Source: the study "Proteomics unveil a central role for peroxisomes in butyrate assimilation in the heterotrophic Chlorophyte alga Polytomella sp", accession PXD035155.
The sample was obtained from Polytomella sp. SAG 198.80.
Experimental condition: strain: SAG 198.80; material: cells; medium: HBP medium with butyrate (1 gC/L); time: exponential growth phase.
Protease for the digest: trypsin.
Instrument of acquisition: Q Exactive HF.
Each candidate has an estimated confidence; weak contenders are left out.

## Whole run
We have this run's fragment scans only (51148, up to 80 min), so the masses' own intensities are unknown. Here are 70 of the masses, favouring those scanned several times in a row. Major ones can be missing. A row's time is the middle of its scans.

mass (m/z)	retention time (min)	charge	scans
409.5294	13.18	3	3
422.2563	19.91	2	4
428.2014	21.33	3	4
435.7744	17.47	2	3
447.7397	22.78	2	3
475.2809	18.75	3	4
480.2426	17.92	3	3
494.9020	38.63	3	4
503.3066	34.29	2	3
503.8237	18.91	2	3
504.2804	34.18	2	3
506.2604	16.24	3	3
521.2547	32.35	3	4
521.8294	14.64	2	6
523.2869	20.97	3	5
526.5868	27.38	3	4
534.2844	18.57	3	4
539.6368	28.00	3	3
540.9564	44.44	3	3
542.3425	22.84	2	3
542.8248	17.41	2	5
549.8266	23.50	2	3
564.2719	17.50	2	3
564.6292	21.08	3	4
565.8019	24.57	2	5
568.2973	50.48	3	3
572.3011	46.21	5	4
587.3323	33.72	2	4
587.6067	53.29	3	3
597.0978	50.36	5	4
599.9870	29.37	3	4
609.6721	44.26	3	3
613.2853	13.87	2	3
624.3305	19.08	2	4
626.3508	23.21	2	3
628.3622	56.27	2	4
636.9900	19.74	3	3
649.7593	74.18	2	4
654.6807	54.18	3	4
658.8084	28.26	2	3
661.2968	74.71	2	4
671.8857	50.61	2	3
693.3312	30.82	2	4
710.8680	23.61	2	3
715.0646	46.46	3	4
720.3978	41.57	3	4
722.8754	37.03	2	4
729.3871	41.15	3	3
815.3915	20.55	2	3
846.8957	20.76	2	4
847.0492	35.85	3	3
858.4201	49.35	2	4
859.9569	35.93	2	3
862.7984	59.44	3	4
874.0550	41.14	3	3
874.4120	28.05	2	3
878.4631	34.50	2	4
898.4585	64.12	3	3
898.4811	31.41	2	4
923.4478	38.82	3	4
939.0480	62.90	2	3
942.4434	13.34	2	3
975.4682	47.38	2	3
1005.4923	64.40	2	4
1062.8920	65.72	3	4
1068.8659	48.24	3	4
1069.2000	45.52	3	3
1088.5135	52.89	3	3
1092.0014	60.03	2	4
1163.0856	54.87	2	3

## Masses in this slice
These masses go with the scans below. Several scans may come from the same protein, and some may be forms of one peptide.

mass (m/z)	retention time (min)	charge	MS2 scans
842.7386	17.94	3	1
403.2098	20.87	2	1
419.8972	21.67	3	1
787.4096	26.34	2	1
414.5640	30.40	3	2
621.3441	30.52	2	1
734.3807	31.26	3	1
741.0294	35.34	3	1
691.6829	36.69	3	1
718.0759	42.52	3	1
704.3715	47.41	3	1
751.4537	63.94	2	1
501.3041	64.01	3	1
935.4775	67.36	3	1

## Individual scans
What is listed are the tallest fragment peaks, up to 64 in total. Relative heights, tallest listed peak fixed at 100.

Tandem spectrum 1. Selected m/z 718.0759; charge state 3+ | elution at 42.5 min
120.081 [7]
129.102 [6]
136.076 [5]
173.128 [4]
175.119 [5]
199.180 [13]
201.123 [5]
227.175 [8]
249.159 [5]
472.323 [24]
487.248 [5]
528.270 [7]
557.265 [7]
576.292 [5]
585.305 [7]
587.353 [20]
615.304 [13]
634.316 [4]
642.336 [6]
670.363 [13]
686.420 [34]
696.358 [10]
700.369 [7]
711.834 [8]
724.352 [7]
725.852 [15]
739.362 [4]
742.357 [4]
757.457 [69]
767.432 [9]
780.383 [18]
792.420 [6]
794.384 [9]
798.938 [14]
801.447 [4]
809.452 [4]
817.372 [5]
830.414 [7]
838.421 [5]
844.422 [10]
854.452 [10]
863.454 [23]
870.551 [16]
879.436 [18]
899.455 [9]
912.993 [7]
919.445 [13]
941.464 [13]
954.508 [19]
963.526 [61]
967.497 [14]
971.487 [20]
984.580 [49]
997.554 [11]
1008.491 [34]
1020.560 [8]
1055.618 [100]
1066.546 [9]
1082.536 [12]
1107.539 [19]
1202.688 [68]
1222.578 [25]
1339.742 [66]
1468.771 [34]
Peaks accounted for:
| m/z | ion |
|---|---|
| 175.119 | y1 +R |
| 472.323 | y4 +AIL |
| 587.353 | y5 +D |
| 686.420 | y6 +V |
| 757.457 | y7 +A |
| 870.551 | y8 +L |
| 984.580 | y9 +N |
| 1055.618 | y10 +A |
| 1202.688 | y11 +F |
| 1339.742 | y12 +H |
| 1468.771 | y13 +E |
| 798.938 | y14++ +K |
| 863.454 | y15++ +E |
| 912.993 | y16++ +V |
| 963.526 | y17++ +T |
| 227.175 | b2 +IL |
| 854.452 | y15-H2O++ |
| 954.508 | y17-H2O++ |
| 199.180 | a2 |
| 173.128 | internal TV-CO |
| 201.123 | internal TV |
| 120.081 | immonium F |
Best match: ILTVEKEHFANLAVDAILR
Probability: 99%
Alternative assignments: none in contention

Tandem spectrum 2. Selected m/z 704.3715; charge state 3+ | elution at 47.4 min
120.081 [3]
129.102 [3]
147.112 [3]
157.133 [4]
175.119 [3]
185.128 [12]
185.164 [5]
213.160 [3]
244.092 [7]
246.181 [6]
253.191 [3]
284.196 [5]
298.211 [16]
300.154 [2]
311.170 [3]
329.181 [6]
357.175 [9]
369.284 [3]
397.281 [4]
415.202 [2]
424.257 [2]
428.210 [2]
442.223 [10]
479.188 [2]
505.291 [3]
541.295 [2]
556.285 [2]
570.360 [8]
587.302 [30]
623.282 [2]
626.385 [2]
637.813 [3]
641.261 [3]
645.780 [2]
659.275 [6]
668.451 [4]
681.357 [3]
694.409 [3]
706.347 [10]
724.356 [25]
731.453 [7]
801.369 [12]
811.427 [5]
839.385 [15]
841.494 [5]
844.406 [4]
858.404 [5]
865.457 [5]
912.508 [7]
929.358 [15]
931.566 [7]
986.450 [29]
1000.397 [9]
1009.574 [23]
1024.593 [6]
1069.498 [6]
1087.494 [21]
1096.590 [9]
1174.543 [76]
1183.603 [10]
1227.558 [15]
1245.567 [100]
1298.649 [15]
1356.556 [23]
Peaks accounted for:
| m/z | ion |
|---|---|
| 147.112 | y1 +K |
| 246.181 | y2 +V |
| 587.302 | y5 +PED |
| 724.356 | y6 +H |
| 839.385 | y7 +D |
| 986.450 | y8 +F |
| 1087.494 | y9 +T |
| 1174.543 | y10 +S |
| 1245.567 | y11 +A |
| 623.282 | y11++ |
| 801.369 | y15++ |
| 185.128 | b2 +LA |
| 298.211 | b3 +L |
| 397.281 | b4 +V |
| 1024.593 | b11 |
| 811.427 | b16++ |
| 129.102 | y1-H2O |
| 706.347 | y6-H2O |
| 1069.498 | y9-H2O |
| 1227.558 | y11-H2O |
| 157.133 | a2 |
| 369.284 | a4 |
| 185.164 | internal LV-CO |
| 213.160 | internal LV |
| 244.092 | internal GGE |
| 284.196 | internal ALV |
| 300.154 | internal GEI |
| 357.175 | internal LGGE |
| 479.188 | internal DHPE |
| 120.081 | immonium F |
Best match: LALVLGGEIASTFDHPEDVK
Probability: 99%
Alternative assignments: none in contention

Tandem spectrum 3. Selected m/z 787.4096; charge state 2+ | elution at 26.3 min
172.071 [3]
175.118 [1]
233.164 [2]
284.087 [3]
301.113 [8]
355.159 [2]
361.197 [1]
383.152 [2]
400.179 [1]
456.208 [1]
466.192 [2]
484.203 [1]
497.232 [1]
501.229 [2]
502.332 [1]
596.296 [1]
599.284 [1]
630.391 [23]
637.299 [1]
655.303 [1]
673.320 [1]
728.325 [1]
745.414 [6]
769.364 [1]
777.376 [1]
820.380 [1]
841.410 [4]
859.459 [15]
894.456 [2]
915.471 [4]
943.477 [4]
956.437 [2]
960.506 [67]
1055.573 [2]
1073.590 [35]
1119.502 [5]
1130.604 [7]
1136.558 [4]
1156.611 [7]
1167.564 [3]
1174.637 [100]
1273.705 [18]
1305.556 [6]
Peaks accounted for:
| m/z | ion |
|---|---|
| 175.118 | y1 +R |
| 502.332 | y4 +TIL |
| 630.391 | y6 +GA |
| 745.414 | y7 +D |
| 859.459 | y8 +N |
| 960.506 | y9 +T |
| 1073.590 | y10 +I |
| 1174.637 | y11 +T |
| 1273.705 | y12 +V |
| 172.071 | b2 +GN |
| 301.113 | b3 +E |
| 400.179 | b4 +V |
| 501.229 | b5 +T |
| 943.477 | y9-NH3 |
| 1055.573 | y10-H2O |
| 284.087 | b3-NH3 |
| 383.152 | b4-NH3 |
| 484.203 | b5-NH3 |
| 596.296 | b6-H2O |
Best match: GNEVTITNDGATILR
Probability: 99%
Alternative assignments: none in contention

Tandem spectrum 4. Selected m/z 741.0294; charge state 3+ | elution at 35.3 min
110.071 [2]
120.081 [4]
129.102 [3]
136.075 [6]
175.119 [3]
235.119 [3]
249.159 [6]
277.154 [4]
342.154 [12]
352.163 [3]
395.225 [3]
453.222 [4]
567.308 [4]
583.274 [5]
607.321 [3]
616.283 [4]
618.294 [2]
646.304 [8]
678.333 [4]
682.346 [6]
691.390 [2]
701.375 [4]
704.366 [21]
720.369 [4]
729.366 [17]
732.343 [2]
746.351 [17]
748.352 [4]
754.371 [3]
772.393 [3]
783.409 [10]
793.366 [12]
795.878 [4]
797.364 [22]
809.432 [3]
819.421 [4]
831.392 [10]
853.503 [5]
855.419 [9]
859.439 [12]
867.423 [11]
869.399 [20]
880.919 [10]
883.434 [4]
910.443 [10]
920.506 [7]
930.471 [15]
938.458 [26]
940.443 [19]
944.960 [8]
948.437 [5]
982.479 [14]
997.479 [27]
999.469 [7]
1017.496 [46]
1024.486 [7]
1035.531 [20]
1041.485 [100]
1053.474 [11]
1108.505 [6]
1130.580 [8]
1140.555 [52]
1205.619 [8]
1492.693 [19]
Peaks accounted for:
| m/z | ion |
|---|---|
| 395.225 | y3 +TFK |
| 567.308 | y5 +TA |
| 682.346 | y6 +D |
| 797.364 | y7 +D |
| 910.443 | y8 +L |
| 997.479 | y9 +S |
| 1492.693 | y14 |
| 277.154 | b2 +IY |
| 729.366 | b6 |
| 129.102 | y1-H2O |
| 1108.505 | y10-H2O |
| 869.399 | b16-H2O++ |
| 249.159 | a2 |
| 701.375 | a6 |
| 453.222 | internal FPHA |
| 110.071 | immonium H |
| 120.081 | immonium F |
| 136.075 | immonium Y |
Best match: IYFPHAPPTAESLDDTATFK
Probability: 90%
Alternative assignments: none in contention

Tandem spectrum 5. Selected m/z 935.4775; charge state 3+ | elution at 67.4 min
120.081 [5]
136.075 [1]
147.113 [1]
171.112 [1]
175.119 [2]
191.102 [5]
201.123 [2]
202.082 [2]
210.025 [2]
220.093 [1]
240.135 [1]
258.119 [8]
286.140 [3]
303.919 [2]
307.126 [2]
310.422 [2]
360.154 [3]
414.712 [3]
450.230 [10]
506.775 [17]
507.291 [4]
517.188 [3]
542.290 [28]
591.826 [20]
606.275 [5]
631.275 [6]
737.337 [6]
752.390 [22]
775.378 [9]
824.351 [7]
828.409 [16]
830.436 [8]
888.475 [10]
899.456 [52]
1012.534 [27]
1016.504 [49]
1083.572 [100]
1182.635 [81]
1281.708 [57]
Peaks accounted for:
| m/z | ion |
|---|---|
| 191.102 | y2 +TA |
| 737.337 | y8 |
| 824.351 | y9 +S |
| 828.409 | b7 |
| 414.712 | b7++ |
| 899.456 | b8 +A |
| 450.230 | b8++ |
| 1012.534 | b9 +L |
| 506.775 | b9++ |
| 1083.572 | b10 +A |
| 542.290 | b10++ |
| 1182.635 | b11 +V |
| 591.826 | b11++ |
| 1281.708 | b12 +V |
| 120.081 | b2-NH3++ |
| 171.112 | internal AV |
| 201.123 | internal LS |
| 286.140 | internal VGE |
Best match: RVETINDALAVVGEAVETLSSGSTDVTA
Probability: 90%
Alternative assignments: none in contention

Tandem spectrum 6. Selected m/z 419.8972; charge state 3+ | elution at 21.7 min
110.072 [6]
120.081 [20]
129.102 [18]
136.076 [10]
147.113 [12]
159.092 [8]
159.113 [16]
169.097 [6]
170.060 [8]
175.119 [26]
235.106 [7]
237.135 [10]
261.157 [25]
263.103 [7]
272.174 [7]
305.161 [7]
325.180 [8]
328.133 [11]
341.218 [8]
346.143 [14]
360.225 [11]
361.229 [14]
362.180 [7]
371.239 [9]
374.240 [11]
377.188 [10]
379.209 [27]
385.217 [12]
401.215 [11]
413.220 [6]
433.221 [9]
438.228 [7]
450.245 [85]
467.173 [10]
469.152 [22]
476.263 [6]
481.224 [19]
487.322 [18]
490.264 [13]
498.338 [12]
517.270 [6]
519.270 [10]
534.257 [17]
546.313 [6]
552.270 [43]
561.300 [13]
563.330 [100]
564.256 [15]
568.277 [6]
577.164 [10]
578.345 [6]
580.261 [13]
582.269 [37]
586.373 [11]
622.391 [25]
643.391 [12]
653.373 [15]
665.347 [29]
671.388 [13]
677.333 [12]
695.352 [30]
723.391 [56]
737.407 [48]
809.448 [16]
Peaks accounted for:
| m/z | ion |
|---|---|
| 175.119 | y1 +R |
| 379.209 | y3 +GF |
| 450.245 | y4 +A |
| 563.330 | y5 +I |
| 237.135 | b2 +VH |
| 481.224 | b4 +PM[Oxidation] |
| 582.269 | b5 +T |
| 695.352 | b6 +I |
| 305.161 | y2-NH3 |
| 362.180 | y3-NH3 |
| 433.221 | y4-NH3 |
| 564.256 | b5-H2O |
| 328.133 | internal PM[Oxidation]T-H2O |
| 346.143 | internal PM[Oxidation]T |
| 110.072 | immonium H |
| 120.081 | immonium F |
Best match: VHPM[Oxidation]TIIAGFR
Probability: 99%
Alternative assignments: none in contention

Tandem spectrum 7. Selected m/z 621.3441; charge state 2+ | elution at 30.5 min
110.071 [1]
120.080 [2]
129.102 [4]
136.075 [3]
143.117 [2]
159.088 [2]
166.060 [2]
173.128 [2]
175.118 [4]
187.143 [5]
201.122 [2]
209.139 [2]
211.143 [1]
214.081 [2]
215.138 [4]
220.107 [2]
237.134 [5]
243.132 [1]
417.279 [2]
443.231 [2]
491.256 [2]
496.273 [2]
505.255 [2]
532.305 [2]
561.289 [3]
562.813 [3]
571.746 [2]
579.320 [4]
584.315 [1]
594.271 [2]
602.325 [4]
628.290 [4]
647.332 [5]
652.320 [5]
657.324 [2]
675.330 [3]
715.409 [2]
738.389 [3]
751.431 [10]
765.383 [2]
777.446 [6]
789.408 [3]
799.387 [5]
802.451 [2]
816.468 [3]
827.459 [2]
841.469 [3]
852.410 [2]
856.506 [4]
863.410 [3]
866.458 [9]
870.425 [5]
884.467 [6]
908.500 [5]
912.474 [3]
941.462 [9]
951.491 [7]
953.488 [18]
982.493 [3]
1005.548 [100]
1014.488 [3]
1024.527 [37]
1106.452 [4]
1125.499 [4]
Peaks accounted for:
| m/z | ion |
|---|---|
| 175.118 | y1 +R |
| 908.500 | y8 |
| 1005.548 | y9 +P |
| 237.134 | b2 +VH |
| 562.813 | y10-H2O++ |
| 209.139 | a2 |
| 443.231 | internal PMTI |
| 110.071 | immonium H |
| 120.080 | immonium F |
Best match: VHPMTIIAGFR
Probability: 70%
Alternative assignments: none in contention

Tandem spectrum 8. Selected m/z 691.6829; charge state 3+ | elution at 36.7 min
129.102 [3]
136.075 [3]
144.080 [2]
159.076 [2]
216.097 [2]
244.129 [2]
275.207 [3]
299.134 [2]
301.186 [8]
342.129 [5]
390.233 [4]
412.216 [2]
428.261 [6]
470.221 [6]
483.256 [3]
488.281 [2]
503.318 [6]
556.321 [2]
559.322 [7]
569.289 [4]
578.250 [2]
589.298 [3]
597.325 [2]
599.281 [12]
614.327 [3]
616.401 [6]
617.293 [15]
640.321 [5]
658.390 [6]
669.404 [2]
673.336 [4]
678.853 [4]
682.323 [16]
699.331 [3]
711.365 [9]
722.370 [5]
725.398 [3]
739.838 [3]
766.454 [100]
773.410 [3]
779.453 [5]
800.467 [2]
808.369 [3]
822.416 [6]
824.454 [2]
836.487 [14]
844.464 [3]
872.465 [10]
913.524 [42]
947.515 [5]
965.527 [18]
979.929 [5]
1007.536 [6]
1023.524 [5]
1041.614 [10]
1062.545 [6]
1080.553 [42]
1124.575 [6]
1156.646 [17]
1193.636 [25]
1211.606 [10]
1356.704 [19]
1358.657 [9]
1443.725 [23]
Peaks accounted for:
| m/z | ion |
|---|---|
| 275.207 | y2 +KK |
| 390.233 | y3 +D |
| 503.318 | y4 +L |
| 616.401 | y5 +I |
| 836.487 | y7 +GY |
| 965.527 | y8 +E |
| 1080.553 | y9 +D |
| 1193.636 | y10 +L |
| 597.325 | y10++ |
| 1356.704 | y11 +Y |
| 678.853 | y11++ |
| 1443.725 | y12 +S |
| 722.370 | y12++ |
| 822.416 | y14++ +AE |
| 159.076 | b2 +TG |
| 216.097 | b3 +G |
| 129.102 | y1-H2O |
| 947.515 | y8-H2O |
| 1062.545 | y9-H2O |
| 299.134 | b4-H2O |
| 412.216 | b5-H2O |
| 483.256 | b6-H2O |
| 699.331 | b8-H2O |
| 136.075 | immonium Y |
Best match: TGGTLAESYLDEGYILDKK
Probability: 99%
Alternative assignments: none in contention

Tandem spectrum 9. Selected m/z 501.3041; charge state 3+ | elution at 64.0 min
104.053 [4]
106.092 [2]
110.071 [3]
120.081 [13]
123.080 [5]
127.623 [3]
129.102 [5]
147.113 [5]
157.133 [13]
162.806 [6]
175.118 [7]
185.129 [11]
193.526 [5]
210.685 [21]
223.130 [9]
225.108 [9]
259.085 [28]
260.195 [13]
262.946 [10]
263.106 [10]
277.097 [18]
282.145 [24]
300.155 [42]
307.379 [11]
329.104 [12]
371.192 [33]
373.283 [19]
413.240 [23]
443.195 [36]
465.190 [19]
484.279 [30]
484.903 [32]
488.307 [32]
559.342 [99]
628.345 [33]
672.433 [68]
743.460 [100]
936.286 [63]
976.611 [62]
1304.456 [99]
Peaks accounted for:
| m/z | ion |
|---|---|
| 147.113 | y1 +K |
| 260.195 | y2 +I |
| 373.283 | y3 +L |
| 488.307 | y4 +D |
| 559.342 | y5 +A |
| 672.433 | y6 +I |
| 743.460 | y7 +A |
| 185.129 | b2 +LA |
| 129.102 | y1-H2O |
| 628.345 | b7-H2O |
| 157.133 | a2 |
| 300.155 | internal IAD |
| 371.192 | internal AIAD |
| 413.240 | internal IADL |
| 120.081 | immonium F |
Best match: LASFVGALAIADLIK
Probability: 99%
Alternative assignments: none in contention

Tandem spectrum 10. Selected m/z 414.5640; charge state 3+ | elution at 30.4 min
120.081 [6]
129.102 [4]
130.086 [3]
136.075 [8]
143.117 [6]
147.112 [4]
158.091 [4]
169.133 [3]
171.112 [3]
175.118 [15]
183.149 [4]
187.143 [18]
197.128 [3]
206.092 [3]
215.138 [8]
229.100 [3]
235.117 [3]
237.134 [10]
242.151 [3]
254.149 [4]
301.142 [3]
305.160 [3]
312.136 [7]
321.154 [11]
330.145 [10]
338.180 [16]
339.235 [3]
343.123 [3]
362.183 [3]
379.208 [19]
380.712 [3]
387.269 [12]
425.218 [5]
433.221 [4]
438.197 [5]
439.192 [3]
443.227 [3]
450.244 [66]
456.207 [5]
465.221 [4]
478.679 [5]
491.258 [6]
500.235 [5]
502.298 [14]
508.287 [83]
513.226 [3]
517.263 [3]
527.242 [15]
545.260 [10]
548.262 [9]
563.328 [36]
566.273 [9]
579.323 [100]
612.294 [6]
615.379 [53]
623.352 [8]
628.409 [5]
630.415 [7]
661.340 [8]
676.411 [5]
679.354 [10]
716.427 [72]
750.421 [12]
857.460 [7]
Compared with scan 6, the neutral mass is about 16.00 Da lighter. The peaks in common include scan 6's b2, y1, y3, y4 and y5. Moved by the same mass: that scan's b4 to 465.221, b5 to 566.273, b6 to 679.354.
Peaks accounted for:
| m/z | ion |
|---|---|
| 175.118 | y1 +R |
| 379.208 | y3 +GF |
| 450.244 | y4 +A |
| 563.328 | y5 +I |
| 676.411 | y6 +I |
| 237.134 | b2 +VH |
| 465.221 | b4 +PM |
| 566.273 | b5 +T |
| 679.354 | b6 +I |
| 158.091 | y1-NH3 |
| 305.160 | y2-NH3 |
| 362.183 | y3-NH3 |
| 433.221 | y4-NH3 |
| 548.262 | b5-H2O |
| 661.340 | b6-H2O |
| 242.151 | internal IAG |
| 312.136 | internal PMT-H2O |
| 330.145 | internal PMT |
| 443.227 | internal PMTI |
| 120.081 | immonium F |
Best match: VHPMTIIAGFR
Probability: 99%
Alternative assignments: none in contention

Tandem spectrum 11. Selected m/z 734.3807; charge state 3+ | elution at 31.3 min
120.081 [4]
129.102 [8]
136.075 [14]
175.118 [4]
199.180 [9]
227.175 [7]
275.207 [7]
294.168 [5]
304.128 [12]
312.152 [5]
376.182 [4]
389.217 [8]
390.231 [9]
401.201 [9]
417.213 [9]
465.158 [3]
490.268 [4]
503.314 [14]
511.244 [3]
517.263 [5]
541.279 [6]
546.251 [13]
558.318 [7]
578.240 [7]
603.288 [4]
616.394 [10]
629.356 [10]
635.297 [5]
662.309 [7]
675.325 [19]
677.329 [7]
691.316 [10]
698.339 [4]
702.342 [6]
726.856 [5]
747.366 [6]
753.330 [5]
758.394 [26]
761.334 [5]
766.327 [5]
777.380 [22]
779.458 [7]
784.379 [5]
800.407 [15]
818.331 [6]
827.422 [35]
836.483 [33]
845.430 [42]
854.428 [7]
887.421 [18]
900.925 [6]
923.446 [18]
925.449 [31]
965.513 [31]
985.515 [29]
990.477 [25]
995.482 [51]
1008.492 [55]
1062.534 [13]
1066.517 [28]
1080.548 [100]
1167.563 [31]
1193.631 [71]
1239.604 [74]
Compared with scan 8, the neutral mass is about 128.09 Da heavier. Shared peaks include scan 8's y2, y3, y4, y5, y7, y8, y9 and y10.
Peaks accounted for:
| m/z | ion |
|---|---|
| 275.207 | y2 +KK |
| 390.231 | y3 +D |
| 503.314 | y4 +L |
| 616.394 | y5 +I |
| 779.458 | y6 +Y |
| 836.483 | y7 +G |
| 965.513 | y8 +E |
| 1080.548 | y9 +D |
| 1193.631 | y10 +L |
| 558.318 | b6 |
| 629.356 | b7 +A |
| 758.394 | b8 +E |
| 845.430 | b9 +S |
| 1008.492 | b10 +Y |
| 129.102 | y1-H2O |
| 1062.534 | y9-H2O |
| 827.422 | b9-H2O |
| 990.477 | b10-H2O |
| 199.180 | internal IL-CO |
| 227.175 | internal IL |
| 401.201 | internal LAES |
| 465.158 | internal DEGY |
| 136.075 | immonium Y |
Best match: KTGGTLAESYLDEGYILDKK
Probability: 99%
Alternative assignments: none in contention

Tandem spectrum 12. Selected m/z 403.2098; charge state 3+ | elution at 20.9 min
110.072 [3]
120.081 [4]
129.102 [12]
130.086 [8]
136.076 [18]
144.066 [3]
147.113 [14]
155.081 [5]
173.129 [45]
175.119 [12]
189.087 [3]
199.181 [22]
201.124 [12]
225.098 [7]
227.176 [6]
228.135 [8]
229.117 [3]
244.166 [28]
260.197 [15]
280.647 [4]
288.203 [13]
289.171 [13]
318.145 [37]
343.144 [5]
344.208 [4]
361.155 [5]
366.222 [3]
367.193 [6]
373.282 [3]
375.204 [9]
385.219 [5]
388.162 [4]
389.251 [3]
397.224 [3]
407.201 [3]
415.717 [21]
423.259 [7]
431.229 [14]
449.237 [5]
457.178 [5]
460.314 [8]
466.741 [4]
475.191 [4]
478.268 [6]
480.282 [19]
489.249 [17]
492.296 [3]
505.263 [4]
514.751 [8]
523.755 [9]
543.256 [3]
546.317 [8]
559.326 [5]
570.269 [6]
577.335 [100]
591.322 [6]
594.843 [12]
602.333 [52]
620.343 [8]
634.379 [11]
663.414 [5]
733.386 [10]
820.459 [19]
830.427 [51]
Peaks accounted for:
| m/z | ion |
|---|---|
| 147.113 | y1 +K |
| 260.197 | y2 +L |
| 373.282 | y3 +L |
| 460.314 | y4 +S |
| 620.343 | y5 +C[Carbamidomethyl] |
| 820.459 | y7 +SL |
| 388.162 | b3 +YSH |
| 475.191 | b4 +S |
| 129.102 | y1-H2O |
| 130.086 | y1-NH3 |
| 602.333 | y5-H2O |
| 457.178 | b4-H2O |
| 570.269 | b5-H2O |
| 343.144 | internal SLC[Carbamidomethyl]-H2O |
| 361.155 | internal SLC[Carbamidomethyl] |
| 110.072 | immonium H |
| 136.076 | immonium Y |
Best match: YSHSLC[Carbamidomethyl]SLLK
Probability: 99%
Alternative assignments: none in contention

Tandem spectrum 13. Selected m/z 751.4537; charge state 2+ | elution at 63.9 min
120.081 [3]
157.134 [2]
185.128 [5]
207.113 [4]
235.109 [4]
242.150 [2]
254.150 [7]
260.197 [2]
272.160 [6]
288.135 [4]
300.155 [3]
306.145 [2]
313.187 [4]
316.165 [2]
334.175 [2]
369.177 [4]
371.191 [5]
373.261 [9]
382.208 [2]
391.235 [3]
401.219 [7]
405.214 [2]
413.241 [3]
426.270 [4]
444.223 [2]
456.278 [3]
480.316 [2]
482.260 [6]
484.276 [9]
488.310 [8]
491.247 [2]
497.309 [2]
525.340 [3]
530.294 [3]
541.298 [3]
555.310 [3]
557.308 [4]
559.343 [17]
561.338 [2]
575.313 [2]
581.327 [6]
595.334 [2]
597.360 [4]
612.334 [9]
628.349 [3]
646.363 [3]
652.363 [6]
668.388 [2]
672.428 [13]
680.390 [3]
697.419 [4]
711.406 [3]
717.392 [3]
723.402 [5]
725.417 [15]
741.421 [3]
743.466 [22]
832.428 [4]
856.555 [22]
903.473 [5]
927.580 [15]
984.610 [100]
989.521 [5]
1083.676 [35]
The same neutral mass as scan 9, at another charge and at about the same time. Shared peaks include that scan's b2, y2, y4, y5, y6 and y7.
Peaks accounted for:
| m/z | ion |
|---|---|
| 260.197 | y2 +IK |
| 488.310 | y4 +DL |
| 559.343 | y5 +A |
| 672.428 | y6 +I |
| 743.466 | y7 +A |
| 856.555 | y8 +L |
| 927.580 | y9 +A |
| 984.610 | y10 +G |
| 1083.676 | y11 +V |
| 185.128 | b2 +LA |
| 272.160 | b3 +S |
| 575.313 | b6 +FVG |
| 646.363 | b7 +A |
| 254.150 | b3-H2O |
| 401.219 | b4-H2O |
| 557.308 | b6-H2O |
| 628.349 | b7-H2O |
| 741.421 | b8-H2O |
| 157.134 | a2 |
| 207.113 | internal SF-CO |
| 235.109 | internal SF |
| 242.150 | internal GAL |
| 288.135 | internal ASF-H2O |
| 300.155 | internal IAD |
| 306.145 | internal ASF |
| 313.187 | internal GALA |
| 316.165 | internal SFV-H2O |
| 334.175 | internal SFV |
| 371.191 | internal AIAD |
| 405.214 | internal ASFV |
| 413.241 | internal IADL |
| 120.081 | immonium F |
Best match: LASFVGALAIADLIK
Probability: 99%
Alternative assignments: none in contention

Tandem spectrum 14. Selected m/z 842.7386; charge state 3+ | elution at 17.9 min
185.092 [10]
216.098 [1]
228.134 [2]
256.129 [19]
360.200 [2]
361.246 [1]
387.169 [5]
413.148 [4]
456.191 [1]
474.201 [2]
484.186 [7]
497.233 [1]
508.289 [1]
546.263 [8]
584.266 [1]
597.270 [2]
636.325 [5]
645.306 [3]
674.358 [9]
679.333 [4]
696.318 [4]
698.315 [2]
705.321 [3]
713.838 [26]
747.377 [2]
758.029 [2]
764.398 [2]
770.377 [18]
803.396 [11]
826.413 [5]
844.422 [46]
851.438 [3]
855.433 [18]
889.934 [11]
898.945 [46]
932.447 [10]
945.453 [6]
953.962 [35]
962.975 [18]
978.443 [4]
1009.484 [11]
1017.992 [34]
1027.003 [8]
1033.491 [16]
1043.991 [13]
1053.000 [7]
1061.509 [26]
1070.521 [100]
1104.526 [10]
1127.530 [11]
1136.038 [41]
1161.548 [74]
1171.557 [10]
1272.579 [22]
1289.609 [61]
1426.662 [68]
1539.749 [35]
Peaks accounted for:
| m/z | ion |
|---|---|
| 360.200 | y3 +NAR |
| 546.263 | y5 +GE |
| 674.358 | y6 +K |
| 803.396 | y7 +E |
| 932.447 | y8 +E |
| 1033.491 | y9 +T |
| 1104.526 | y10 +A |
| 1161.548 | y11 +G |
| 1289.609 | y12 +Q |
| 645.306 | y12++ |
| 1426.662 | y13 +H |
| 713.838 | y13++ |
| 1539.749 | y14 +L |
| 770.377 | y14++ |
| 855.433 | y16++ +GI |
| 898.945 | y17++ +S |
| 962.975 | y18++ +Q |
| 1027.003 | y19++ +Q |
| 1070.521 | y20++ +S |
| 1136.038 | y21++ +M |
| 1171.557 | y22++ +A |
| 185.092 | b2 +[Acetyl]-AA |
| 256.129 | b3 +A |
| 387.169 | b4 +M |
| 474.201 | b5 +S |
| 1272.579 | y12-NH3 |
| 705.321 | y13-NH3++ |
| 889.934 | y17-H2O++ |
| 953.962 | y18-H2O++ |
| 1017.992 | y19-H2O++ |
| 1061.509 | y20-H2O++ |
| 1127.530 | y21-NH3++ |
| 456.191 | b5-H2O |
| 228.134 | a3 |
| 216.098 | internal SQ |
Best match: [Acetyl]-AAAMSQQSGILHQGATEEKGENAR
Probability: 99%
Alternative assignments: none in contention

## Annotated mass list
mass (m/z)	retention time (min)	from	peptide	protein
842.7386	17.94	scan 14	[Acetyl]-AAAMSQQSGILHQGATEEKGENAR	CCT-beta (A0A7S0UYV1)
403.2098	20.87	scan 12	YSHSLC[Carbamidomethyl]SLLK	CREG-like beta-barrel domain-containing protein (A0A7S0YCM5)
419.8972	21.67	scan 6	VHPM[Oxidation]TIIAGFR	CCT-beta (A0A7S0UYV1)
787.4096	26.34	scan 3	GNEVTITNDGATILR	CCT-beta (A0A7S0UYV1)
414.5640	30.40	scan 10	VHPMTIIAGFR	CCT-beta (A0A7S0UYV1)
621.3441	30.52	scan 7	VHPMTIIAGFR (uncertain)	CCT-beta (A0A7S0UYV1), if the peptide is right
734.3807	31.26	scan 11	KTGGTLAESYLDEGYILDKK	CCT-beta (A0A7S0UYV1)
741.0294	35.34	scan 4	IYFPHAPPTAESLDDTATFK	Uncharacterized protein (A0A7S0YA53)
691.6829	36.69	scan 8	TGGTLAESYLDEGYILDKK	CCT-beta (A0A7S0UYV1)
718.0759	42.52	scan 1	ILTVEKEHFANLAVDAILR	CCT-beta (A0A7S0UYV1)
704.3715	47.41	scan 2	LALVLGGEIASTFDHPEDVK	CCT-beta (A0A7S0UYV1)
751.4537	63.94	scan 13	LASFVGALAIADLIK	CCT-beta (A0A7S0UYV1)
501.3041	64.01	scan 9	LASFVGALAIADLIK	CCT-beta (A0A7S0UYV1)
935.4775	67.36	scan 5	RVETINDALAVVGEAVETLSSGSTDVTA	CREG-like beta-barrel domain-containing protein (A0A7S0YCM5)

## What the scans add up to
- Scans 1, 2, 3, 6, 8, 9, 10, 11, 13 and 14: 8 peptides of CCT-beta (PPAR00522_LOCUS9450, A0A7S0UYV1, Polytomella parva). These scans cover residues 2-40, 58-72, 121-131, 171-189, 204-223 and 323-342 of its 530 residues. Scan 7 may belong here too.
- Scans 5 and 12: 2 peptides of CREG-like beta-barrel domain-containing protein (PPAR00522_LOCUS5448, A0A7S0YCM5, Polytomella parva). These scans cover residues 294-303 and 343-370 of its 370 residues.